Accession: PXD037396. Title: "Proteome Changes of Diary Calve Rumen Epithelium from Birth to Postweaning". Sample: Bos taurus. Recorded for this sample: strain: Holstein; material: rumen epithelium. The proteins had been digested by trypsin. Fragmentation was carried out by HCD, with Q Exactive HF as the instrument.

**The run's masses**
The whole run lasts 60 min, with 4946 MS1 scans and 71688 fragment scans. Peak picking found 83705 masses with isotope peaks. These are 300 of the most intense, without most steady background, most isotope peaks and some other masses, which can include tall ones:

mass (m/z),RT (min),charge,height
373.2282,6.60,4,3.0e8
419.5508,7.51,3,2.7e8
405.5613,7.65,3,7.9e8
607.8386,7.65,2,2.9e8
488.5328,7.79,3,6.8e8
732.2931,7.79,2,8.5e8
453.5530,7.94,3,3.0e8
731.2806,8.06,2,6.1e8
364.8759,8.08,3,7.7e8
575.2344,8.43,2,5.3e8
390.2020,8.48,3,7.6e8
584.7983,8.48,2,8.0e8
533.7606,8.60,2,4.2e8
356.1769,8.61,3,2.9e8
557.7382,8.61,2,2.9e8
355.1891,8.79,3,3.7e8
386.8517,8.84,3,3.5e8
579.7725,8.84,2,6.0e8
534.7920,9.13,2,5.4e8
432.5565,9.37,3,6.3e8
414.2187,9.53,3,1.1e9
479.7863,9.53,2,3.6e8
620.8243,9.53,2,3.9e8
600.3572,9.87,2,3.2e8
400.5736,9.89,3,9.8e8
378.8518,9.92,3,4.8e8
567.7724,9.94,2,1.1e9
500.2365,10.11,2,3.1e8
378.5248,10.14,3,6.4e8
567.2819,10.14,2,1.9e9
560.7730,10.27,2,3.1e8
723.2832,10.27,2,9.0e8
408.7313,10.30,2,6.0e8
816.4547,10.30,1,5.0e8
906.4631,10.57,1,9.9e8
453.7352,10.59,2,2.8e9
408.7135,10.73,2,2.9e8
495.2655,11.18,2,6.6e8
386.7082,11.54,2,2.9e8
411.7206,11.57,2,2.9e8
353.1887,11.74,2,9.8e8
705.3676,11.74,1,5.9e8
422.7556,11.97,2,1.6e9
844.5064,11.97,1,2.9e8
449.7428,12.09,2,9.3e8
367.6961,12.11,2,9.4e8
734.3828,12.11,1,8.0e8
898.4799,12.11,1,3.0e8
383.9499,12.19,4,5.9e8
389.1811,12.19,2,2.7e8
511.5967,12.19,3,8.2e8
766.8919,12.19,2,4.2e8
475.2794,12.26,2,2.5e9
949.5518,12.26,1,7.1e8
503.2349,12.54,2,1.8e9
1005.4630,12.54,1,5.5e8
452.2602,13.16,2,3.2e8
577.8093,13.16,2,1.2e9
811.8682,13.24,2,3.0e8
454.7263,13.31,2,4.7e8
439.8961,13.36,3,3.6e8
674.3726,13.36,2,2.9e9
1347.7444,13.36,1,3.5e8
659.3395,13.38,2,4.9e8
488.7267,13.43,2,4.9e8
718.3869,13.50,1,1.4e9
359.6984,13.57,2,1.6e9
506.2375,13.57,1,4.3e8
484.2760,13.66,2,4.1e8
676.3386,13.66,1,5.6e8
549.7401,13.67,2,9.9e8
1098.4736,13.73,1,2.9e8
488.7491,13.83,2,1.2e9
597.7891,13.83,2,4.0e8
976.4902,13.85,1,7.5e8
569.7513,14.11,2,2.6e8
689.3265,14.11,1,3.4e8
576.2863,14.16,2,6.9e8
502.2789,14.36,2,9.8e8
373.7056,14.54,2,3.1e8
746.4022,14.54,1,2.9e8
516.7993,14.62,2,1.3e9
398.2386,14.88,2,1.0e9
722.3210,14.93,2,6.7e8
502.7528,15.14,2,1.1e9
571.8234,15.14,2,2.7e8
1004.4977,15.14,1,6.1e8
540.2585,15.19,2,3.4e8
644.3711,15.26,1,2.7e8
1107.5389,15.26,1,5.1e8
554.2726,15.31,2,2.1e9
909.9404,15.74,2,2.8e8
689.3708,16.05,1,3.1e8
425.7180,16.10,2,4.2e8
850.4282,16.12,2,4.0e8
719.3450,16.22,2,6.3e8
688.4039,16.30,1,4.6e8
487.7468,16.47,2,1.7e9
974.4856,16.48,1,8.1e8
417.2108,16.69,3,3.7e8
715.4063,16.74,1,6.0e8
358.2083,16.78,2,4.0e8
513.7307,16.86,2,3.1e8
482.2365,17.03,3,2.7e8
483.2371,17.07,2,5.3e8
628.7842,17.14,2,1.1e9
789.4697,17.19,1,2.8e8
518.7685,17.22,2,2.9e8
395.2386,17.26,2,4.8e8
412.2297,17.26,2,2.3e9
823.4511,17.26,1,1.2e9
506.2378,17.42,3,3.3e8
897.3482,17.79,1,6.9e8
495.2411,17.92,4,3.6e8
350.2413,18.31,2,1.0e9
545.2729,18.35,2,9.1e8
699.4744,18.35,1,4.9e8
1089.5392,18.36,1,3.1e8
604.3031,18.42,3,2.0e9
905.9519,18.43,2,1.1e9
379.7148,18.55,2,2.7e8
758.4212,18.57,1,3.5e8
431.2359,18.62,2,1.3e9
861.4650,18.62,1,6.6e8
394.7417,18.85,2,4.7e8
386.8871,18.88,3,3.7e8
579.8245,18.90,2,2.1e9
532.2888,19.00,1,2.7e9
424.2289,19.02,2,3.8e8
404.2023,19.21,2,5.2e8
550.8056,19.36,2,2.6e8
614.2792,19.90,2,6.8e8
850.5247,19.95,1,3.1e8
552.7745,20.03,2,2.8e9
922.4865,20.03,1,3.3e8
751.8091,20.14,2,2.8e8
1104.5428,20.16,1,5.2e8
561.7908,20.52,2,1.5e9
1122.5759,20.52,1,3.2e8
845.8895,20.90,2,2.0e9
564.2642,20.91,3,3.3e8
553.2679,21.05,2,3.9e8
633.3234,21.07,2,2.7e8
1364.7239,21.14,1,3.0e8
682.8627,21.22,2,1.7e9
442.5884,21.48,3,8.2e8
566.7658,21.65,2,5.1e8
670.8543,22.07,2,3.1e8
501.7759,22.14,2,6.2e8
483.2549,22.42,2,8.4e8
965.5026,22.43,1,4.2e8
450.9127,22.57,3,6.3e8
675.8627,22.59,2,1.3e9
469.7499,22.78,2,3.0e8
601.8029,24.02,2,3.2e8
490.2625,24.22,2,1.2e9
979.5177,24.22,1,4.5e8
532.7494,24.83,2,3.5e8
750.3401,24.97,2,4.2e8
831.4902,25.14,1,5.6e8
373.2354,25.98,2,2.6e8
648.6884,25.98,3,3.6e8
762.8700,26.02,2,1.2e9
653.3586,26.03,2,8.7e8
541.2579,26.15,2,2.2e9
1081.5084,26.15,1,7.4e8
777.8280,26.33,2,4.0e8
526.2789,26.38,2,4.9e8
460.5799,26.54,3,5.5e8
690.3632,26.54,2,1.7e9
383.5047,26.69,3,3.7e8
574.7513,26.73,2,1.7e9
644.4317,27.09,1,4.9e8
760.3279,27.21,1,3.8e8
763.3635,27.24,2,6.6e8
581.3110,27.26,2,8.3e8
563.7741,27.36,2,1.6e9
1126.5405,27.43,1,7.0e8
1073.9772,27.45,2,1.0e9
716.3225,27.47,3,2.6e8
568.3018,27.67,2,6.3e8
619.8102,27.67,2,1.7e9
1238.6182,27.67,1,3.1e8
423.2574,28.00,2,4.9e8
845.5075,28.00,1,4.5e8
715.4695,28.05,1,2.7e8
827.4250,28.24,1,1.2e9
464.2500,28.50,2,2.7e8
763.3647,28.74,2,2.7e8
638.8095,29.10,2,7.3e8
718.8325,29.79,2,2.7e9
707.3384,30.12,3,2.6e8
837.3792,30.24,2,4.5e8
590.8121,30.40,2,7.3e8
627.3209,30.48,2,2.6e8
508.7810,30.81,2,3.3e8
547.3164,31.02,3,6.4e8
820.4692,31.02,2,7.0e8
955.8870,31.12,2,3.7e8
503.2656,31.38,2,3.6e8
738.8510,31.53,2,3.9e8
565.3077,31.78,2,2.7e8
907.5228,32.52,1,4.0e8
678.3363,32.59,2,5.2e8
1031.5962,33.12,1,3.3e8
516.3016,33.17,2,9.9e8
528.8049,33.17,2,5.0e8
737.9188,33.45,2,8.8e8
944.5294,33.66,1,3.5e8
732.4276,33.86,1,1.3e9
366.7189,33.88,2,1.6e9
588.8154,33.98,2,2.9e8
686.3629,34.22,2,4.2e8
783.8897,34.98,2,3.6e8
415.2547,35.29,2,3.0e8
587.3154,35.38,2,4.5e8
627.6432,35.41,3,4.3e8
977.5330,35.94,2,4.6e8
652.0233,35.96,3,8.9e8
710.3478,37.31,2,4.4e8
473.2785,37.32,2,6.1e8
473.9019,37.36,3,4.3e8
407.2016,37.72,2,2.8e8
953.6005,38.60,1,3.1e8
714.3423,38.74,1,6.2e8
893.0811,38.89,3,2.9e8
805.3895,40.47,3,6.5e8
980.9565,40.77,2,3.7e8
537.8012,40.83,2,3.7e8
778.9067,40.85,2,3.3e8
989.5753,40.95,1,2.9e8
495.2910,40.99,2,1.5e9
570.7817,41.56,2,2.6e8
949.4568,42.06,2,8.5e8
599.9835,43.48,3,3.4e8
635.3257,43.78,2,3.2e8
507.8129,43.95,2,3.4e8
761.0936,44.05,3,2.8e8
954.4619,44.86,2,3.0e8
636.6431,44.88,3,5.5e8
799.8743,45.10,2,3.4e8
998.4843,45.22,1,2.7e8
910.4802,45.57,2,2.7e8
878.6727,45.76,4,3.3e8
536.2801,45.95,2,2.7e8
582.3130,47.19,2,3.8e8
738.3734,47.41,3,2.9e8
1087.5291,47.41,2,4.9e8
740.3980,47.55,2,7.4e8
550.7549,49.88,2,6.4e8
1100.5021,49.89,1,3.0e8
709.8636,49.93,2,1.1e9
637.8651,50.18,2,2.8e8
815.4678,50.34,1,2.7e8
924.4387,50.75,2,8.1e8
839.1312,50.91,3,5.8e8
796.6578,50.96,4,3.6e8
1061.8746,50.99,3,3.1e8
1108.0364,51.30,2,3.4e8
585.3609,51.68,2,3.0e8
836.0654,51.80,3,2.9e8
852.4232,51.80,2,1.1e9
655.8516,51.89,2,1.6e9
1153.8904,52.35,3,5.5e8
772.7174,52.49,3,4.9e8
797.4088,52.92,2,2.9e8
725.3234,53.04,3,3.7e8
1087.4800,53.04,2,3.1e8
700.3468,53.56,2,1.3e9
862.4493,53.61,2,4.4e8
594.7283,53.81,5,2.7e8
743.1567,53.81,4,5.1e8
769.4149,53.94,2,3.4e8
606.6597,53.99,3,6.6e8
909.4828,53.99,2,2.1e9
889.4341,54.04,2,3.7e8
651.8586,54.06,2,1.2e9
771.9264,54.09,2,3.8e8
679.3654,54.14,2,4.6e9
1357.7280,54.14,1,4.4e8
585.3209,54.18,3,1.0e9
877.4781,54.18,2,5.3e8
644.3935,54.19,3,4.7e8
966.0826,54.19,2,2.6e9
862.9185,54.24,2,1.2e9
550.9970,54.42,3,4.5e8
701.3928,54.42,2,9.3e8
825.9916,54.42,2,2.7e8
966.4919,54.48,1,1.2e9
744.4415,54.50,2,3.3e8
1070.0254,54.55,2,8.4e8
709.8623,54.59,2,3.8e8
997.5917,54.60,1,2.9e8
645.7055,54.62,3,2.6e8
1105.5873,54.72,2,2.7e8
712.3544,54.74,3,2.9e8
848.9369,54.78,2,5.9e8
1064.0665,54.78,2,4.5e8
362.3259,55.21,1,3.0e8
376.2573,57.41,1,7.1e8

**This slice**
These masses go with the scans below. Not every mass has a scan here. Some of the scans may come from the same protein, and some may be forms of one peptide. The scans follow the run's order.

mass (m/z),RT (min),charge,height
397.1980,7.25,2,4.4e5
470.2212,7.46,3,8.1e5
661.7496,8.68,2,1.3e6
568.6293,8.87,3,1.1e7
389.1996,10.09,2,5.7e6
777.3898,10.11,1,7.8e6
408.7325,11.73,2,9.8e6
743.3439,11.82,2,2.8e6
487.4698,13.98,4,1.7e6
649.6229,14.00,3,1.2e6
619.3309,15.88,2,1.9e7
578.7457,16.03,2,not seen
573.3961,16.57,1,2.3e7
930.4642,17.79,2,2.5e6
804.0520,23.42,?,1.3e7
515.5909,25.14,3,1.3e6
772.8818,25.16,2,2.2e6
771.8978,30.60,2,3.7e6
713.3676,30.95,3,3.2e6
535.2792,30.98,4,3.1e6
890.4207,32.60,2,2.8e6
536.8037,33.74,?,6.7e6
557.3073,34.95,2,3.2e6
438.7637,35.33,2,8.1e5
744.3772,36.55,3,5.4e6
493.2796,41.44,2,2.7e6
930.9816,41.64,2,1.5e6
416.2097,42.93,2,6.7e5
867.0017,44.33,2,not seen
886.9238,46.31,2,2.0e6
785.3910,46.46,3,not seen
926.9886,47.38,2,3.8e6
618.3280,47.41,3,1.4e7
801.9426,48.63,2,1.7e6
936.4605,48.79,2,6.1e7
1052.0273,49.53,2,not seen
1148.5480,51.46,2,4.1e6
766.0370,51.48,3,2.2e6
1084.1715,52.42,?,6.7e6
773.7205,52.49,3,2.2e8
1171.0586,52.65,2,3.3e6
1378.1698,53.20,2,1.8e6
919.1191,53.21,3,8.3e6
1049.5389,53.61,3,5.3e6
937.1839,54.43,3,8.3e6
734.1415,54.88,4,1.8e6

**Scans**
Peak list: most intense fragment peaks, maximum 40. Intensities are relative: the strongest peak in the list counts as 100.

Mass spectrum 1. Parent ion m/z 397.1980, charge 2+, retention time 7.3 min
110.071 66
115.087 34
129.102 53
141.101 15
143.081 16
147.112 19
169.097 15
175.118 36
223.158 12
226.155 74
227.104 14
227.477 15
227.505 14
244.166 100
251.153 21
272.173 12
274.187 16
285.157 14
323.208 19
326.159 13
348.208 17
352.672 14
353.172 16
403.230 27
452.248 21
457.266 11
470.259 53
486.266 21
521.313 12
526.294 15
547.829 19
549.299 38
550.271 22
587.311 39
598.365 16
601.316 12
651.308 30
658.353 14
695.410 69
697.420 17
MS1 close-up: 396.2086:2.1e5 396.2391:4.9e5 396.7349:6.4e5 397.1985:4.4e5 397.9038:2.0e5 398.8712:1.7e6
Fragment ions: 175.118: y1, 274.187: y2, 403.230: y3, 550.271: y4, 651.308: y5, 326.159: y5++, 143.081: b2, 486.266: y4-CH4SO, 587.311: y5-CH4SO, 658.353: y6-CH4SO, 352.672: y6-H2O++, 115.087: a2
Peptide candidates:
- AATM(ox)EVR	0.99

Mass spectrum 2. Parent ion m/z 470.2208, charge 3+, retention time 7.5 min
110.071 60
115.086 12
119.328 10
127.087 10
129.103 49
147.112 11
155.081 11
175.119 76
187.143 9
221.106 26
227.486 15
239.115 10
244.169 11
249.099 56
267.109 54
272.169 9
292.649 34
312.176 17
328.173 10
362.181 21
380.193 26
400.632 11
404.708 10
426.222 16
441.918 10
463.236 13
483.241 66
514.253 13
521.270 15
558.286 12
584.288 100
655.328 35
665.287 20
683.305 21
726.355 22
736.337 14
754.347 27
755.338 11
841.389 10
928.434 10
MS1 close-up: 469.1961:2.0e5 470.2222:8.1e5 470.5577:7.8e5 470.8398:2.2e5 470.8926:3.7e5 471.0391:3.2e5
Fragment ions: 175.119: y1, 312.176: y2, 426.222: y3, 483.241: y4, 584.288: y5, 292.649: y5++, 655.328: y6, 328.173: y6++, 726.355: y7, 841.389: y8, 928.434: y9, 267.109: b2, 380.193: b3, 683.305: b6, 754.347: b7, 249.099: b2-H2O, 362.181: b3-H2O, 463.236: b4-H2O, 665.287: b6-H2O, 736.337: b7-H2O, 239.115: a2, 110.071: imm. H
Peptide candidates:
- EHLTSDAATGNHR	0.99

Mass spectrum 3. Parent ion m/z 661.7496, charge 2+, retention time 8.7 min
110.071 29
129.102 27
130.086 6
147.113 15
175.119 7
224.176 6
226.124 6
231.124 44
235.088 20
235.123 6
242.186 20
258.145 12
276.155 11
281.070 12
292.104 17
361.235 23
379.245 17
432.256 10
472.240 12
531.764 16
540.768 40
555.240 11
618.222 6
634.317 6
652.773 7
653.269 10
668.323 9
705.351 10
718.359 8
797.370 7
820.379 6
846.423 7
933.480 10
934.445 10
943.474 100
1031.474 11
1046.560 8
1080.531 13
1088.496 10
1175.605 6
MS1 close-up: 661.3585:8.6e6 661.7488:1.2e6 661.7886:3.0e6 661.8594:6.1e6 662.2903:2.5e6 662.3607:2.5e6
Fragment ions: 147.113: y1, 281.070: b2, 129.102: y1-H2O, 130.086: y1-NH3, 110.071: imm. H
Peptide candidates:
- C(pyrocam)HVC(cam)TSSSNC(cam)K	0.35

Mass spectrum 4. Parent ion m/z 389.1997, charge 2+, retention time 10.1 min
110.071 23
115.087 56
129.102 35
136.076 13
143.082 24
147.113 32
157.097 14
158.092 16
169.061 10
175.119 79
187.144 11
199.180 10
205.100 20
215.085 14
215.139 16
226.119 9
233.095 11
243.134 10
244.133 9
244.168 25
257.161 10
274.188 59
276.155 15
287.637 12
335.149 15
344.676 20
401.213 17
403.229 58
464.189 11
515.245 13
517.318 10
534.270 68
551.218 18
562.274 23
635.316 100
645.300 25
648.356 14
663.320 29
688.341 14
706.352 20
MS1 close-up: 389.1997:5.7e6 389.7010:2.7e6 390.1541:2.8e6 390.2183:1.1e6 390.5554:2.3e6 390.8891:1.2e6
Against scan 1, the neutral mass is about 16.00 Da lighter. The peaks in common include that scan's b2, y1, y2 and y3. Moved by the same mass: that scan's y4 to 534.270, y5 to 635.316.
Fragment ions: 175.119: y1, 274.188: y2, 403.229: y3, 534.270: y4, 635.316: y5, 706.352: y6, 143.082: b2, 244.133: b3, 158.092: y1-NH3, 257.161: y2-NH3, 688.341: y6-H2O, 344.676: y6-H2O++, 226.119: b3-H2O, 115.087: a2, 205.100: TM-CO internal, 215.085: TM-H2O internal, 233.095: TM internal
Peptide candidates:
- AATMEVR	0.99

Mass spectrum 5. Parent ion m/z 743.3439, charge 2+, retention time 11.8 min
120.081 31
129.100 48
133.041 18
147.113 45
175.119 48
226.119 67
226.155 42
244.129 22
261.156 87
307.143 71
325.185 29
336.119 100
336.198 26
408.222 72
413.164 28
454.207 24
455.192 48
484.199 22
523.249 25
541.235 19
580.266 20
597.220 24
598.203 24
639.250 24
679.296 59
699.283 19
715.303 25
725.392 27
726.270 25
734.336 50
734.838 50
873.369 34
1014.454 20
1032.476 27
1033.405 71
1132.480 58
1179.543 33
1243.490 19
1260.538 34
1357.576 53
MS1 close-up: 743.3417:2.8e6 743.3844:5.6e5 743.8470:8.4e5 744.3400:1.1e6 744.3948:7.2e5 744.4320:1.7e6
Fragment ions: 147.113: y1, 307.143: y2, 454.207: y3, 541.235: y4, 715.303: y6, 873.369: y8, 1033.405: y9, 1132.480: y10, 1260.538: y11, 1357.576: y12, 679.296: y12++, 226.155: b2, 1032.476: b10, 1179.543: b11, 129.100: y1-H2O, 1243.490: y11-NH3, 336.198: b3-H2O, 1014.454: b10-H2O, 734.336: p-H2O++, 734.838: p-NH3++, 226.119: PQ internal, 325.185: PQV internal, 120.081: imm. F, 133.041: imm. C(cam)
Peptide candidates:
- KPQVC(cam)SASSSFC(cam)K	0.99

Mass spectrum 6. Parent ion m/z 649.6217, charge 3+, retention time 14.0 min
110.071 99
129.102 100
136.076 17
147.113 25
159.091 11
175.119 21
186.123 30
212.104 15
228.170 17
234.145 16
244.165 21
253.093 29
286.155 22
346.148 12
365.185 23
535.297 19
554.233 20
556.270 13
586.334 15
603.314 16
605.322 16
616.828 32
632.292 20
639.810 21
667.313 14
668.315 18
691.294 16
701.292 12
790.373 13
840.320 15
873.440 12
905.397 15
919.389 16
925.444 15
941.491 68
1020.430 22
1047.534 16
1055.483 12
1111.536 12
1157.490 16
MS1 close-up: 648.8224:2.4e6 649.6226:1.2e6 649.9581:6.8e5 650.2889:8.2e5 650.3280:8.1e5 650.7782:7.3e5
Fragment ions: 147.113: y1, 244.165: y2, 701.292: y5, 919.389: y7, 1020.430: y8, 1157.490: y9, 905.397: y15++, 253.093: b2, 554.233: b5, 691.294: b6, 346.148: b6++, 790.373: b7, 129.102: y1-H2O, 110.071: imm. H
Peptide candidates:
- HDVMAHVHTFAHC(cam)C(cam)PK	0.99

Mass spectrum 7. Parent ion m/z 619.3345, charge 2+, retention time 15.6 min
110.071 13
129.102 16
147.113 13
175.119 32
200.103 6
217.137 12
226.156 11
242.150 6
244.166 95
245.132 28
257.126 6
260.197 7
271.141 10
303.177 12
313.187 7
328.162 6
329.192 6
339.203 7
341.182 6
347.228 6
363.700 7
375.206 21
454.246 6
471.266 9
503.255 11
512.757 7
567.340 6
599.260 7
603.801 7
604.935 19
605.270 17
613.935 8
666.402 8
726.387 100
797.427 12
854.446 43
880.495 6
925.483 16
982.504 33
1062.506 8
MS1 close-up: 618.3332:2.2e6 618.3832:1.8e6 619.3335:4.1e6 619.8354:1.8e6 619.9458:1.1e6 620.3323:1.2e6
Fragment ions: 175.119: y1, 471.266: y4, 726.387: y7, 363.700: y7++, 797.427: y8, 854.446: y9, 925.483: y10, 982.504: y11, 313.187: b4, 200.103: QA internal, 242.150: ALG internal, 257.126: GAGA internal
Peptide candidates:
- AALGAGAPSAPQAR	0.99

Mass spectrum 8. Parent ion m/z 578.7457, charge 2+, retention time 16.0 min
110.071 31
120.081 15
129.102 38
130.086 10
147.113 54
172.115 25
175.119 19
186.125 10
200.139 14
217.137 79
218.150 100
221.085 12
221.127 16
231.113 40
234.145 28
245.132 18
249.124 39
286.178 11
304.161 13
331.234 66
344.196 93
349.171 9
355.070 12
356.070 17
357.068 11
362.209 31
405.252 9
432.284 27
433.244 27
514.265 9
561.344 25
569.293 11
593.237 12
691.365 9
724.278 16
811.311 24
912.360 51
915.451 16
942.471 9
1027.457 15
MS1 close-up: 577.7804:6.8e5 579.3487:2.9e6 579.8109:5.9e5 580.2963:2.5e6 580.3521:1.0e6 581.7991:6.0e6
Fragment ions: 147.113: y1, 234.145: y2, 349.171: y3, 593.237: y5, 724.278: y6, 811.311: y7, 912.360: y8, 245.132: b2, 129.102: y1-H2O, 130.086: y1-NH3, 217.137: a2
Peptide candidates:
- MLTSMDEDSK	0.99

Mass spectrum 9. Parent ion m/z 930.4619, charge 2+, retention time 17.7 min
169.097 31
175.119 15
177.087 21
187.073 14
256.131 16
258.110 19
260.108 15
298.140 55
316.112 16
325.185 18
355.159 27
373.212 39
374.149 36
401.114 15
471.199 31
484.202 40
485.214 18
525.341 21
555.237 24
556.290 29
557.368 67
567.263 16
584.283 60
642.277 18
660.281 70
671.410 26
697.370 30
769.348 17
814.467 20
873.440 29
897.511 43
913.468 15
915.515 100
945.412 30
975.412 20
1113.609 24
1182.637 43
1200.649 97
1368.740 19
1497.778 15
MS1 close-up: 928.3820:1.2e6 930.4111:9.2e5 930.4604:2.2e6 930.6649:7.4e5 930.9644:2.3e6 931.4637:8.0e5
Fragment ions: 177.087: y2, 660.281: y7, 945.412: y10, 525.341: b5, 814.467: b8, 915.515: b9, 1113.609: b11, 1200.649: b12, 1368.740: b14, 1497.778: b15, 642.277: y7-H2O, 897.511: b9-H2O, 1182.637: b12-H2O, 169.097: PA internal, 187.073: EG internal, 256.131: SPA internal, 258.110: AEG internal, 298.140: PAE internal, 316.112: EGE internal, 355.159: PAEG internal, 484.202: PAEGE internal, 555.237: PAEGEA internal
Peptide candidates:
- KPVTVSTTTPTSPAEGEAS	0.90

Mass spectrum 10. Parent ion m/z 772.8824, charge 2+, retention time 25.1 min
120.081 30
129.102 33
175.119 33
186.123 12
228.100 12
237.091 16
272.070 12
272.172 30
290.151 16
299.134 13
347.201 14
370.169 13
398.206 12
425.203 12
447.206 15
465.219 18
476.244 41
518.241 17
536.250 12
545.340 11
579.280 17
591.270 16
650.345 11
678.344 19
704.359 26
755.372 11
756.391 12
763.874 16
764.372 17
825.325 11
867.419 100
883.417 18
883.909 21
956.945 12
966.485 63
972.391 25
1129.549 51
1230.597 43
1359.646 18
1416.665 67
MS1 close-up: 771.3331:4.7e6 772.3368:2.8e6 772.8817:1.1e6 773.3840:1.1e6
Fragment ions: 175.119: y1, 347.201: y3, 476.244: y4, 591.270: y5, 704.359: y6, 867.419: y7, 966.485: y8, 1129.549: y9, 1230.597: y10, 1359.646: y11, 1416.665: y12, 186.123: b2, 579.280: b5, 678.344: b6, 425.203: y7-H2O++, 398.206: b4-H2O, 650.345: a6, 763.874: p-H2O++, 764.372: p-NH3++
Peptide candidates:
- KGETYVYIDEATR	0.99

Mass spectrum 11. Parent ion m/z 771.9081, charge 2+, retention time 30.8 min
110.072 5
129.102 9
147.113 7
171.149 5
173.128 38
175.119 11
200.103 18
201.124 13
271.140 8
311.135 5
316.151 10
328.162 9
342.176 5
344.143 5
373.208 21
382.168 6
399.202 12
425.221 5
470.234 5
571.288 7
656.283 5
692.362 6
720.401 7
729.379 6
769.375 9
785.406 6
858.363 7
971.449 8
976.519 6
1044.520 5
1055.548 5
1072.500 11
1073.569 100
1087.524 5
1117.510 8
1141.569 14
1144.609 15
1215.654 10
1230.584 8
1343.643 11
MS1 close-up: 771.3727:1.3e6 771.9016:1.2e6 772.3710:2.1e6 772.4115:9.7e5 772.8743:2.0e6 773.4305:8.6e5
Fragment ions: 175.119: y1, 720.401: y6, 976.519: y10, 1073.569: y11, 1144.609: y12, 1215.654: y13, 200.103: b2, 328.162: b3, 399.202: b4, 470.234: b5, 1055.548: y11-H2O, 311.135: b3-NH3, 382.168: b4-NH3, 271.140: QAA internal
Peptide candidates:
- AQQAAPGGAAPTIFSR	0.90

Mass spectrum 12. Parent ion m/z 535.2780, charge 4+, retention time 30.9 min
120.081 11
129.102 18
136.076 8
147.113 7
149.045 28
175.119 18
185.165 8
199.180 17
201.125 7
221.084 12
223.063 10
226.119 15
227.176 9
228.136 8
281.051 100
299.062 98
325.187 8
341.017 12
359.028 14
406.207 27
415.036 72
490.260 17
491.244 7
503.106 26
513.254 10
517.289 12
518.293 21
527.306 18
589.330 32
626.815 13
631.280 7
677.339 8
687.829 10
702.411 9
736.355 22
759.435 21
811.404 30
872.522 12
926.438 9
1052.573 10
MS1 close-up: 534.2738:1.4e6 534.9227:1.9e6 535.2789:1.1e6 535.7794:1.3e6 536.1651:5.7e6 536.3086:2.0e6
Fragment ions: 175.119: y1, 811.404: y6, 406.207: y6++, 926.438: y7, 513.254: y8++, 626.815: y11++, 677.339: y12++, 227.176: b2, 199.180: a2
Peptide candidates:
- LLEVQMATGGIVDPQHHHR	0.90

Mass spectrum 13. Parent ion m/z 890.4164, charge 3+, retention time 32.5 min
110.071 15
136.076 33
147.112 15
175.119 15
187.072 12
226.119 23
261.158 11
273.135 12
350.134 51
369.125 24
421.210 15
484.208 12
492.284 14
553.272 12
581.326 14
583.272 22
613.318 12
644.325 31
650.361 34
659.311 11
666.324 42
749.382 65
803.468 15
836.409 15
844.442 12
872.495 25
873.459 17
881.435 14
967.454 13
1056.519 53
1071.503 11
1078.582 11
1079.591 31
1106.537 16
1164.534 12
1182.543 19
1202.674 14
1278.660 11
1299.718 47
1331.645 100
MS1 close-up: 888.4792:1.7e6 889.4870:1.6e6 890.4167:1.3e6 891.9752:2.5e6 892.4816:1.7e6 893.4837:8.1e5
Fragment ions: 147.112: y1, 644.325: y6, 844.442: y8, 1056.519: y10, 836.409: b7, 967.454: b8, 1182.543: b10, 1164.534: b10-H2O, 110.071: imm. H
Peptide candidates:
- LSHPC(cam)QLMSQPC(cam)TAPDSLPEAAEK via the M+2 peak	0.90

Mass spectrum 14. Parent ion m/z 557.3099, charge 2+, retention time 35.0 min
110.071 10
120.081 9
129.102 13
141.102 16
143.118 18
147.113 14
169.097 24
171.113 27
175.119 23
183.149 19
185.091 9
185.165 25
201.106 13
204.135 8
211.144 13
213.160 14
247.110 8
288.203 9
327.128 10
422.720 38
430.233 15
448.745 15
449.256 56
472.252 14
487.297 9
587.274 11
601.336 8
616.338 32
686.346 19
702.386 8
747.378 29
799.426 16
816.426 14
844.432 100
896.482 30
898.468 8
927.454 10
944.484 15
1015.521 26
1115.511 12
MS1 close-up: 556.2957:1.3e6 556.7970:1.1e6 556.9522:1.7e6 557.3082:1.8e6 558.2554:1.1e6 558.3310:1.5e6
Fragment ions: 175.119: y1, 288.203: y2, 487.297: y4, 616.338: y5, 747.378: y6, 844.432: y7, 422.720: y7++, 472.252: y8++, 171.113: b2, 143.118: a2
Peptide candidates:
- GLVPMEQAIR	0.99
Another precursor seems to contribute: ETNLDSLPLVDTHSK, 3+, precursor 556.95. Ions: 147.113: y1, 587.274: y5, 686.346: y6, 799.426: y7, 896.482: y8

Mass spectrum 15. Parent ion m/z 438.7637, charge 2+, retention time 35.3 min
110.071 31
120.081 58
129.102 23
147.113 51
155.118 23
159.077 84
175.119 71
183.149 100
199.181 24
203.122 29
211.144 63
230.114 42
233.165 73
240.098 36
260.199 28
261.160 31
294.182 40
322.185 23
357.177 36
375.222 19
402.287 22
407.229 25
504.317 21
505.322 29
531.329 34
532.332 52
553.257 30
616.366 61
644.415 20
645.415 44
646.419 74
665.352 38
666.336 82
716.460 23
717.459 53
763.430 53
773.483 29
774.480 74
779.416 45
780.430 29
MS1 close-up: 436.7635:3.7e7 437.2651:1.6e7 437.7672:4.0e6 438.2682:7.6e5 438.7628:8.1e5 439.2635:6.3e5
Fragment ions: 147.113: y1, 260.199: y2, 375.222: y3, 616.366: y5, 763.430: y6, 261.160: b2, 129.102: y1-H2O, 233.165: a2, 357.177: LQD internal, 120.081: imm. F
Peptide candidates:
- IFLQDIK	0.80

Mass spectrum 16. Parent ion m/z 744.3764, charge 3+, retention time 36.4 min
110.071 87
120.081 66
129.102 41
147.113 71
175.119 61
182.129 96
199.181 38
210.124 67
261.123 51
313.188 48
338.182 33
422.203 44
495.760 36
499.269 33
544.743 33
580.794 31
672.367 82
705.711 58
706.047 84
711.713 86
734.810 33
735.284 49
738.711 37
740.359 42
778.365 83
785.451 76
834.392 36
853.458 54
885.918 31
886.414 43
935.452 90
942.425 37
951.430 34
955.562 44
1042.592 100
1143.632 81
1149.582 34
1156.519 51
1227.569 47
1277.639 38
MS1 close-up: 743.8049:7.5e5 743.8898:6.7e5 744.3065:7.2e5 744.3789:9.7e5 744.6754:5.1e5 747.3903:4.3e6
Fragment ions: 175.119: y1, 672.367: y6, 785.451: y7, 955.562: y9, 1042.592: y10, 1143.632: y11, 951.430: b8, 544.743: b9++, 740.359: b7-H3PO4, 853.458: b8-H3PO4, 495.760: b9-H3PO4++, 711.713: p-H3PO4+++, 738.711: p-NH3+++, 110.071: imm. H
Peptide candidates:
- RQVS(ph)ASELHTSGILGPETLR	0.45
- RQVSAS(ph)ELHTSGILGPETLR	0.40
Too few site-determining ions to place the modification firmly.

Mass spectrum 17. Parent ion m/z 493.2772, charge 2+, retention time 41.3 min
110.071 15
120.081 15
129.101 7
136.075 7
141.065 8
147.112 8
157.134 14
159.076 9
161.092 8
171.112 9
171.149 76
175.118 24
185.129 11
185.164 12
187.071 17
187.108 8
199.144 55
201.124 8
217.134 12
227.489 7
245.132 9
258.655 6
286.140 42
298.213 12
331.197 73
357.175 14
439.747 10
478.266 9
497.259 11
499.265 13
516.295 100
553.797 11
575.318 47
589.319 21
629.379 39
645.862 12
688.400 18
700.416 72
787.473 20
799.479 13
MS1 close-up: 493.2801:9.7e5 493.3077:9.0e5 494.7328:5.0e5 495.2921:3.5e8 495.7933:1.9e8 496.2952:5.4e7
Fragment ions: 175.118: y1, 516.295: y4, 629.379: y5, 700.416: y6, 799.479: y7, 187.071: b2, 286.140: b3, 357.175: b4, 499.265: y4-NH3, 159.076: a2
Peptide candidates:
- ADVALPMLR	0.99
Another precursor seems to contribute: VVVLPFPSK, 2+, precursor 493.31. Ions: 147.112: y1, 199.144: b2, 298.213: b3, 331.197: y3, 478.266: y4, 575.318: y5, 688.400: y6, 787.473: y7

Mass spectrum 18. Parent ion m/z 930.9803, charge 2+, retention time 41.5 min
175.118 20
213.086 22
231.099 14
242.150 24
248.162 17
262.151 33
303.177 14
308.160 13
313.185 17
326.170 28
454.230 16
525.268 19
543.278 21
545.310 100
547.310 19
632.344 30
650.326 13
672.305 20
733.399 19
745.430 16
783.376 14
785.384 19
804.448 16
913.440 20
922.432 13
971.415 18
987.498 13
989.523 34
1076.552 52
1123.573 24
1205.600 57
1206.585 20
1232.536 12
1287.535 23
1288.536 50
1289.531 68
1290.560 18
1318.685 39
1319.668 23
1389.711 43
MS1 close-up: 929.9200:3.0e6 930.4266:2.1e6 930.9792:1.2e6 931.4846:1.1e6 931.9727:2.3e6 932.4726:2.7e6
Fragment ions: 248.162: y2, 547.310: y5, 733.399: y7, 804.448: y8, 989.523: y10, 1076.552: y11, 1205.600: y12, 1318.685: y13, 1389.711: y14, 231.099: b2, 543.278: b5, 213.086: b2-H2O, 326.170: b3-H2O, 454.230: b4-H2O, 525.268: b5-H2O, 313.185: LQA internal
Peptide candidates:
- ETLQALESGQASVDAITK	0.99

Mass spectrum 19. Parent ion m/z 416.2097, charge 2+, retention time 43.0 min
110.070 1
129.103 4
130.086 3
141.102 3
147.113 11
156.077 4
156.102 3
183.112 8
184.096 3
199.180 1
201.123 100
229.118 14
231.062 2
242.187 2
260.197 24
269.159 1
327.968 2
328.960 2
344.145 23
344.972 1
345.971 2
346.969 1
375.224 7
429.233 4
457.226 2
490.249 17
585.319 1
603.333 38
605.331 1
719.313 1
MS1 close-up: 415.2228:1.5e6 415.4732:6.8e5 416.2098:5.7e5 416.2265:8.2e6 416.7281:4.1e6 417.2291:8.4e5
Fragment ions: none made
Peptide candidates: no confident match

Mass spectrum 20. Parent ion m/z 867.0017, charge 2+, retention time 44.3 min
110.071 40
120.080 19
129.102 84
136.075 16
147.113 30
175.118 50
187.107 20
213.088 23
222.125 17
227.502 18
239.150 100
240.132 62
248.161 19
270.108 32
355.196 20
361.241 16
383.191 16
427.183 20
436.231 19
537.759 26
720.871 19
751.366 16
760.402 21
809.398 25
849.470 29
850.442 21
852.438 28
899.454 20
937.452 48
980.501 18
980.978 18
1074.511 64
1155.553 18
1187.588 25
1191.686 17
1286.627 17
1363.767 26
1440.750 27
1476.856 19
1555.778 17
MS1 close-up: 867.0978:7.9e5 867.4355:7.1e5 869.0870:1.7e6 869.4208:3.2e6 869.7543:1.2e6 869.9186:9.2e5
Fragment ions: 147.113: y1, 248.161: y2, 1191.686: y11, 1363.767: y13, 1476.856: y14, 129.102: y1-H2O, 239.150: b2-H2O, 240.132: b2-NH3
Peptide candidates:
- KQITASELLTSSIITK	0.90

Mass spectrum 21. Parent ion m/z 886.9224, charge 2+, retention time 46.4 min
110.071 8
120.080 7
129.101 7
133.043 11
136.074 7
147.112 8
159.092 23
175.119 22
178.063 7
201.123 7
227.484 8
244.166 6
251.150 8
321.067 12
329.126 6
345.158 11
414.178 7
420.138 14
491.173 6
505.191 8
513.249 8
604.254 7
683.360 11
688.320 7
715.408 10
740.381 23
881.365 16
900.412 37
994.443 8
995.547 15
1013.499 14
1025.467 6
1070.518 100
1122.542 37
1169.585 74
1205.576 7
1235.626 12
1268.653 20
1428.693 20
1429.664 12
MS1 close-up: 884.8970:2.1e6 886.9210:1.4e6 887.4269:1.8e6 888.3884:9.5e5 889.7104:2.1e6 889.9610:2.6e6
Fragment ions: 175.119: y1, 683.360: y6, 740.381: y7, 900.412: y8, 1013.499: y9, 1070.518: y10, 1169.585: y11, 1268.653: y12, 1428.693: y13, 345.158: b3, 505.191: b4, 604.254: b5, 321.067: C(cam)C(cam) internal, 420.138: C(cam)C(cam)V internal, 491.173: AC(cam)C(cam)V internal, 133.043: imm. C(cam), 159.092: imm. W
Peptide candidates:
- LAC(cam)C(cam)VVGLC(cam)GPGPWAR	0.99

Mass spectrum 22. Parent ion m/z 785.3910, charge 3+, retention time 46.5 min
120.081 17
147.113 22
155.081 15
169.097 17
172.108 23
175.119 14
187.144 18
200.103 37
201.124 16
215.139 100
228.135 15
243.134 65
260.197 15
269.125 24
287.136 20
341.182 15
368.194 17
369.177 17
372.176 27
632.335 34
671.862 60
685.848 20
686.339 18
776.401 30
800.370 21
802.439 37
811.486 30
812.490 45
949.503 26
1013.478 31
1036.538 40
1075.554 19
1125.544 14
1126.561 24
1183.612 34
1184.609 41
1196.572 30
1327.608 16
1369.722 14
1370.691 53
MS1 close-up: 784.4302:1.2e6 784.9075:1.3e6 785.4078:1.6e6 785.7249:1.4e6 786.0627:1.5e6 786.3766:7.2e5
Fragment ions: 147.113: y1, 1196.572: y11, 1327.608: y12, 215.139: b2, 187.144: a2, 120.081: imm. F
Peptide candidates:
- TLDVKAAQAEMEKAFAGTESEK	0.15
- KFVHEKEIM(ox)AEDDQVFLMK via the M+1 peak	0.10
Different peptides fit this precursor.

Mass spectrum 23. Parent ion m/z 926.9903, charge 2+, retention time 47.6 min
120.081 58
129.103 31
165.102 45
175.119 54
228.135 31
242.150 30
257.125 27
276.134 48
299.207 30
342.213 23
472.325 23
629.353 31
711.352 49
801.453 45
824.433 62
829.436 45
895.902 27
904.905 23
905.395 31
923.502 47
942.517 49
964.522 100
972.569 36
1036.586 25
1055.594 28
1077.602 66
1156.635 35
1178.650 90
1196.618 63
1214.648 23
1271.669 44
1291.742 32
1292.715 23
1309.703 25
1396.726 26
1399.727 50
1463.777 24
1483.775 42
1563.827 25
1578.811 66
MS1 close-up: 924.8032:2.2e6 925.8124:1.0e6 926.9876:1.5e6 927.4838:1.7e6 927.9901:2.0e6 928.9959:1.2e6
Fragment ions: 711.352: y6, 824.433: y7, 923.502: y8, 1036.586: y9, 1196.618: y10, 1309.703: y11, 1396.726: y12, 1483.775: y13, 257.125: b4, 242.150: AGL internal
Peptide candidates:
- AGAGLSSLC(cam)LVLSTRPHN	0.99
Another precursor seems to contribute: FQDGDLTLYQSNAILR, 2+, precursor 927.47. Ions: 175.119: y1, 276.134: b2, 472.325: y4, 801.453: y7, 964.522: y8, 1077.602: y9, 1178.650: y10, 1291.742: y11, 1463.777: y13, 1578.811: y14

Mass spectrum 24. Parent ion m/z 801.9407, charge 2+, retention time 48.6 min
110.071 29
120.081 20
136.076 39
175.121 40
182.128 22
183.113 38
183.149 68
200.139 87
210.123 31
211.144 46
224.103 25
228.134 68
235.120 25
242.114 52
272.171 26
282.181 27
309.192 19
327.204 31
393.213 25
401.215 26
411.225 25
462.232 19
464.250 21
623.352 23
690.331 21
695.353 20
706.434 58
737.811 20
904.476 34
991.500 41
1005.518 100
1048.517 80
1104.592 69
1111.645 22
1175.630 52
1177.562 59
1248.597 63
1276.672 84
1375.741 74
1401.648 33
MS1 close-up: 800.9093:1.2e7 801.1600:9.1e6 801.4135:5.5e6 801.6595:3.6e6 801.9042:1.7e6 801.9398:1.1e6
Fragment ions: 175.121: y1, 462.232: y4, 904.476: y8, 1005.518: y9, 1104.592: y10, 1175.630: y11, 1276.672: y12, 1375.741: y13, 228.134: b2, 327.204: b3, 393.213: y7-H2O++, 210.123: b2-H2O, 309.192: b3-H2O, 411.225: b4-NH3, 200.139: a2
Peptide candidates:
- QVVTAVTTLVEASER	0.99
Another precursor seems to contribute: GSPLAEGPQAFFPER, 2+, precursor 801.91. Ions: 242.114: b3, 401.215: y3, 695.353: y5, 991.500: y8, 1048.517: y9, 1177.562: y10, 1248.597: y11

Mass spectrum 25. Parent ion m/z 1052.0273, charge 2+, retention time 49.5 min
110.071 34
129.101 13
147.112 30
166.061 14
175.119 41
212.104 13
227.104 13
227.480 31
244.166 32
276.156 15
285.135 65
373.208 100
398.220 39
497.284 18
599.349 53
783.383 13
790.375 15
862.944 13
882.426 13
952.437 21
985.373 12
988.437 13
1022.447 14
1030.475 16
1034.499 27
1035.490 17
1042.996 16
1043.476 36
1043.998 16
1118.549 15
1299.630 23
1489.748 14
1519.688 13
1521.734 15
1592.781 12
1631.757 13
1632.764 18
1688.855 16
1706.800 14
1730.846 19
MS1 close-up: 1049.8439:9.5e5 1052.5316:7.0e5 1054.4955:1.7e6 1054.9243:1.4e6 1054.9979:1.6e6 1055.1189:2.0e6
Fragment ions: 147.112: y1, 276.156: y2, 373.208: y3, 285.135: b2, 398.220: b3, 497.284: b4, 783.383: b7, 1631.757: b15, 1730.846: b16, 129.101: y1-H2O, 110.071: imm. H, 1632.764: b15 M+1
Peptide candidates:
- FHLVDGNVSGEFTDLVPEK	0.90

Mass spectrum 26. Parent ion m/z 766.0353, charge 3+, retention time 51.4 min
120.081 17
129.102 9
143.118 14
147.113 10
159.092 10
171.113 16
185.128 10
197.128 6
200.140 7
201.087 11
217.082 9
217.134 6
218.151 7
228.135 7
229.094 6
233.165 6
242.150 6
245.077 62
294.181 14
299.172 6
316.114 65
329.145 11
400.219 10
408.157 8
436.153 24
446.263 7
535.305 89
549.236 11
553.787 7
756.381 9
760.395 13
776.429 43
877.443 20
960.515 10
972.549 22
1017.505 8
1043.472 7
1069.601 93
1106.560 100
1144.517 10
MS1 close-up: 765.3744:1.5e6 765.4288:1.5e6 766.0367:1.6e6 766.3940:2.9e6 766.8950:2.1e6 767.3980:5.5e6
Fragment ions: 147.113: y1, 446.263: y4, 760.395: y6, 960.515: y8, 171.113: b2, 242.150: b3, 299.172: b4, 129.102: y1-H2O, 143.118: a2, 159.092: imm. W
Peptide candidates:
- AVAGYTDPC(cam)SGGSLSLWQAVEK	0.90
Another precursor seems to contribute: DEAFPPVPQSLGFK, 2+, precursor 766.39. Ions: 245.077: b2, 294.181: y2, 316.114: b3, 776.429: y7, 972.549: y9, 1069.601: y10

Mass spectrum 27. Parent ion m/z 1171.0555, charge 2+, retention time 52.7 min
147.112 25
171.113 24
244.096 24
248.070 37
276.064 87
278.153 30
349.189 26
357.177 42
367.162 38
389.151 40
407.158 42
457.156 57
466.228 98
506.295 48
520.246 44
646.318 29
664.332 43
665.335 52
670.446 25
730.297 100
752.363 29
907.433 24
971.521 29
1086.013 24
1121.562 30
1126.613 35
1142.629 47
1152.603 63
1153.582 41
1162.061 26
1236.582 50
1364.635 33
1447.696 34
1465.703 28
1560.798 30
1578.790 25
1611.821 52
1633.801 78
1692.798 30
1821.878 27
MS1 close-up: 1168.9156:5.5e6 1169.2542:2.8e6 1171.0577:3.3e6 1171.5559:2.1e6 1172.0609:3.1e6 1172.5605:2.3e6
Fragment ions: 147.112: y1, 278.153: y2, 349.189: y3, 1611.821: y14, 1086.013: y19++, 171.113: b2, 730.297: b7, 1162.061: p-H2O++
Peptide candidates:
- AVTGYTDPYTGQQISLFQAMK plus a sodium ion in place of a proton (+21.982 Da), site not determined	0.40

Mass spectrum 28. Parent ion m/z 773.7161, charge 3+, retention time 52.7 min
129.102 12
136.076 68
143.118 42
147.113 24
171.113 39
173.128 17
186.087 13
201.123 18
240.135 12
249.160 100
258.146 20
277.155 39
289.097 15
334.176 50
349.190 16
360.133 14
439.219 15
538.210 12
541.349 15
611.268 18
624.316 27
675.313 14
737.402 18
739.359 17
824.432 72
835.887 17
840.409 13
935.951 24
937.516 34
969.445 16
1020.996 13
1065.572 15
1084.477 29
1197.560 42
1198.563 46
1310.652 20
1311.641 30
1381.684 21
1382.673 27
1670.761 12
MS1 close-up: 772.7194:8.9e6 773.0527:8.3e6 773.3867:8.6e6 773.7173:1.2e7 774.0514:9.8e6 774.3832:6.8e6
Fragment ions: 147.113: y1, 349.190: y3, 624.316: y5, 737.402: y6, 824.432: y7, 937.516: y8, 1065.572: y9, 171.113: b2, 129.102: y1-H2O, 143.118: a2, 240.135: VTG-H2O internal, 258.146: VTG internal, 675.313: PYTGQQ internal, 136.076: imm. Y
Peptide candidates:
- AVTGYTDPYTGQQISLFQAMK	0.90
Another precursor seems to contribute: LYGISLC(cam)QAILDETKGDYEK, 3+, precursor 772.72. Ions: 277.155: b2, 334.176: b3, 439.219: y3, 611.268: y5, 739.359: y6, 840.409: y7, 969.445: y8, 1084.477: y9, 1197.560: y10, 1310.652: y11, 1381.684: y12

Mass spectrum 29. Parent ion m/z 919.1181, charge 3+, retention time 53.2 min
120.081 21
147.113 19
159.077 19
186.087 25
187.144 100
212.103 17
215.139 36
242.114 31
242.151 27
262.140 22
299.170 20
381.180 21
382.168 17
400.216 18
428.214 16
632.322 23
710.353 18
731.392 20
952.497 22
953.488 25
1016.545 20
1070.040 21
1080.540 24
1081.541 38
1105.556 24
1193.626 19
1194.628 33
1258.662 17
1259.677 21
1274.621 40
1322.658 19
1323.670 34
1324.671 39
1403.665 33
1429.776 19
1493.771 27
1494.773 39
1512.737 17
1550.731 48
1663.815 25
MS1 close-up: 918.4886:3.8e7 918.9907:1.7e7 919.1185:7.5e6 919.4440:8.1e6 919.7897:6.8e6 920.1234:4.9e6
Fragment ions: 147.113: y1, 262.140: y2, 632.322: y5, 731.392: y6, 1274.621: y11, 1403.665: y12, 1550.731: y13, 1663.815: y14, 1070.040: y18++, 1105.556: y19++, 159.077: b2, 242.114: b3-H2O, 120.081: imm. F
Peptide candidates:
- GTTGTQASFLQLFEGDDQKVEQLDK	0.90

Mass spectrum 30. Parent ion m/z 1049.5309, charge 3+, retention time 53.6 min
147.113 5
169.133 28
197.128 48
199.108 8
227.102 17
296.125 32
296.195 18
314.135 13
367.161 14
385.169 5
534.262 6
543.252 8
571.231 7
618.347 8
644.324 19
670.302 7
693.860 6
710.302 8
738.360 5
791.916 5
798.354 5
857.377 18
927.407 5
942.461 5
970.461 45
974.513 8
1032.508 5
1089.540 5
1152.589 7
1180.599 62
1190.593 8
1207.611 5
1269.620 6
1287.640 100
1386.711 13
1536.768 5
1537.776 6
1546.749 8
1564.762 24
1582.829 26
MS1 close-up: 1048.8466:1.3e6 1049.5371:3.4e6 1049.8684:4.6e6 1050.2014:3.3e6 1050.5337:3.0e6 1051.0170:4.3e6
Fragment ions: 147.113: y1, 618.347: y5, 974.513: y8, 1089.540: y9, 1190.593: y10, 1287.640: y11, 644.324: y11++, 1386.711: y12, 693.860: y12++, 1582.829: y14, 791.916: y14++, 710.302: b7, 857.377: b8, 970.461: b9, 534.262: b10++, 1180.599: b11, 1564.762: b15, 1269.620: y11-H2O, 738.360: b14-H2O++, 1546.749: b15-H2O, 942.461: a9, 1536.768: a15, 169.133: PV-CO internal, 197.128: PV internal, 199.108: PT internal, 227.102: PE internal, 296.125: PES-H2O internal, 296.195: PVV internal, 314.135: PES internal, 385.169: PESA internal, 571.231: PTDEQ internal, 670.302: PTDEQV internal, 1537.776: a15 M+1
Peptide candidates:
- DEASGLHFLPLPESAPVVPTDEQVQETLK	0.90

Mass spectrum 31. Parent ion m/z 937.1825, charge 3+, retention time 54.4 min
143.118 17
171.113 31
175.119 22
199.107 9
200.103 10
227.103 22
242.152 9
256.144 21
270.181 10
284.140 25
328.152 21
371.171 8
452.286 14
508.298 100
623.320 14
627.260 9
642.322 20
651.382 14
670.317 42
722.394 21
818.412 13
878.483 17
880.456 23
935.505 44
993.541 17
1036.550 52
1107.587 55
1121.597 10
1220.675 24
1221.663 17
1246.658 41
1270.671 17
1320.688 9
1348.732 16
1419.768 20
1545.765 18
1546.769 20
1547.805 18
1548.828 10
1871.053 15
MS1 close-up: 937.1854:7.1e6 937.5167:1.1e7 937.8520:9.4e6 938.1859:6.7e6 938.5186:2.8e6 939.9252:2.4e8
Fragment ions: 175.119: y1, 508.298: y4, 623.320: y5, 722.394: y6, 878.483: y8, 935.505: y9, 1107.587: y11, 1220.675: y12, 1348.732: y13, 1419.768: y14, 1871.053: y18, 171.113: b2, 270.181: b3, 1036.550: b10, 143.118: a2, 200.103: QA internal, 242.152: LQ internal, 256.144: PW-CO internal, 284.140: PW internal, 371.171: PWS internal, 452.286: PLLQ internal, 651.382: PLLQAQ internal, 670.317: PWSEGL internal
Peptide candidates:
- GLVPWSEGLPLLQAQLATGGVVDPVHR	0.99

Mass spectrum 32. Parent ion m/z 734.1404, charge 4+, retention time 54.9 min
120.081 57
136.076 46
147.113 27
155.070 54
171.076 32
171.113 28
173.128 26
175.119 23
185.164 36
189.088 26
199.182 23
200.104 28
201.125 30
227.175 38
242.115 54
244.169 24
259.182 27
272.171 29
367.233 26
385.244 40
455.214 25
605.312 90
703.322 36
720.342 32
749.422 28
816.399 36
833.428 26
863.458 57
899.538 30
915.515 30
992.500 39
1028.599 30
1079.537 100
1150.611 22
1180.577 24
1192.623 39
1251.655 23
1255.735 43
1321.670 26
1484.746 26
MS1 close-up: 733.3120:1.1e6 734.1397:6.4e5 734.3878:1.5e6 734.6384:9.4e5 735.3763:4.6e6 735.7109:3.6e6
Fragment ions: 147.113: y1, 605.312: y5, 720.342: y6, 833.428: y7, 1150.611: y10, 1251.655: y11, 171.113: b2, 703.322: y6-NH3, 816.399: y7-NH3, 120.081: imm. F
Peptide candidates:
- GLIPMGFAAQLLEAQAATGFLLDPHSHK	0.90

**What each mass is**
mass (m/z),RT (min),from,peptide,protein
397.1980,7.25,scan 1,AATM(ox)EVR,EPPK1
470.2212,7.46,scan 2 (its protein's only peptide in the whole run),EHLTSDAATGNHR,UACA (rests on one peptide)
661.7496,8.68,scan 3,C(pyrocam)HVC(cam)TSSSNC(cam)K (only a guess),"LY6D, if the peptide is right"
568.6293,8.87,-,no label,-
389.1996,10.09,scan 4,AATMEVR,EPPK1
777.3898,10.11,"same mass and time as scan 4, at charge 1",AATMEVR,EPPK1
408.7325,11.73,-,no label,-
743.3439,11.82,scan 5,KPQVC(cam)SASSSFC(cam)K,LY6D
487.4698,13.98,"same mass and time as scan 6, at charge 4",HDVMAHVHTFAHC(cam)C(cam)PK,ADSL
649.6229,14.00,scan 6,HDVMAHVHTFAHC(cam)C(cam)PK,ADSL
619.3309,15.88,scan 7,AALGAGAPSAPQAR,EPPK1
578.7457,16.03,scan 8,MLTSMDEDSK,EPPK1
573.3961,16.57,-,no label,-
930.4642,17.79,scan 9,KPVTVSTTTPTSPAEGEAS,DYNC1LI1
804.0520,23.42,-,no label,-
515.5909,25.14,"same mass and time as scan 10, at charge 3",KGETYVYIDEATR,EPPK1
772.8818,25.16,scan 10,KGETYVYIDEATR,EPPK1
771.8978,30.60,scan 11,AQQAAPGGAAPTIFSR,HINT2
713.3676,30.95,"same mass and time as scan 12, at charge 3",LLEVQMATGGIVDPQHHHR,EPPK1
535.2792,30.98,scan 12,LLEVQMATGGIVDPQHHHR,EPPK1
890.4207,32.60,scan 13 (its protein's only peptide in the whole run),LSHPC(cam)QLMSQPC(cam)TAPDSLPEAAEK via the M+2 peak,IKBKB (rests on one peptide)
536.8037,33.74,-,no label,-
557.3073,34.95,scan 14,GLVPMEQAIR,EPPK1
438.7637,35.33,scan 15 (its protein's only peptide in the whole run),IFLQDIK (uncertain),"FTH1, if the peptide is right (rests on one peptide)"
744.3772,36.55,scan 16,RQVS(ph)ASELHTSGILGPETLR (site uncertain),EPPK1
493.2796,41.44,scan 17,ADVALPMLR,EPPK1
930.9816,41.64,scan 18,ETLQALESGQASVDAITK,EPPK1
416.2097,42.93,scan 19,no label,-
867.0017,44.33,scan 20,KQITASELLTSSIITK,EPPK1
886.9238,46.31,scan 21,LAC(cam)C(cam)VVGLC(cam)GPGPWAR,SOD3
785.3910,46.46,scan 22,TLDVKAAQAEMEKAFAGTESEK (only a guess),-
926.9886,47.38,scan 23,AGAGLSSLC(cam)LVLSTRPHN,DDAH2
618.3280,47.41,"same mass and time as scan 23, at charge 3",AGAGLSSLC(cam)LVLSTRPHN,DDAH2
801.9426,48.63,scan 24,QVVTAVTTLVEASER,EPPK1
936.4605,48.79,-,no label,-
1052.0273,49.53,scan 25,FHLVDGNVSGEFTDLVPEK,AHSA1
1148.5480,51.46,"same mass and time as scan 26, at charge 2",AVAGYTDPC(cam)SGGSLSLWQAVEK,EPPK1
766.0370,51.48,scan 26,AVAGYTDPC(cam)SGGSLSLWQAVEK,EPPK1
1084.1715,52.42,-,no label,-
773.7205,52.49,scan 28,AVTGYTDPYTGQQISLFQAMK,EPPK1
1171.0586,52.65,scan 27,"AVTGYTDPYTGQQISLFQAMK, carrying a sodium ion in place of a proton (+21.982 Da) at an undetermined site (only a guess)","EPPK1, if the peptide is right"
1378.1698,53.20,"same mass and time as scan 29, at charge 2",GTTGTQASFLQLFEGDDQKVEQLDK,ADSL
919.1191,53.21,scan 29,GTTGTQASFLQLFEGDDQKVEQLDK,ADSL
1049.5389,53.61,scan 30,DEASGLHFLPLPESAPVVPTDEQVQETLK,EPPK1
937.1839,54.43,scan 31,GLVPWSEGLPLLQAQLATGGVVDPVHR,EPPK1
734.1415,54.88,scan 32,GLIPMGFAAQLLEAQAATGFLLDPHSHK,EPPK1

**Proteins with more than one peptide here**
- Scans 1, 4, 7, 8, 10, 12, 14, 16, 17, 18, 20, 24, 26, 28, 30, 31 and 32: 16 peptides of Epiplakin 1 (EPPK1, A0A3Q1LMV9). These scans cover residues 27-40, 687-707, 876-884, 1029-1038, 1104-1132, 1322-1370, 1391-1400, 1499-1513, 1761-1773, 1918-1945, 2004-2022, 2177-2210, 2512-2518 and 2693-2712 of its 3449 residues. Scan 27 may belong here too.
- Scans 6 and 29: 2 peptides of Adenylosuccinate lyase (ADSL, A3KN12). These scans cover residues 92-107 and 206-230 of its 490 residues.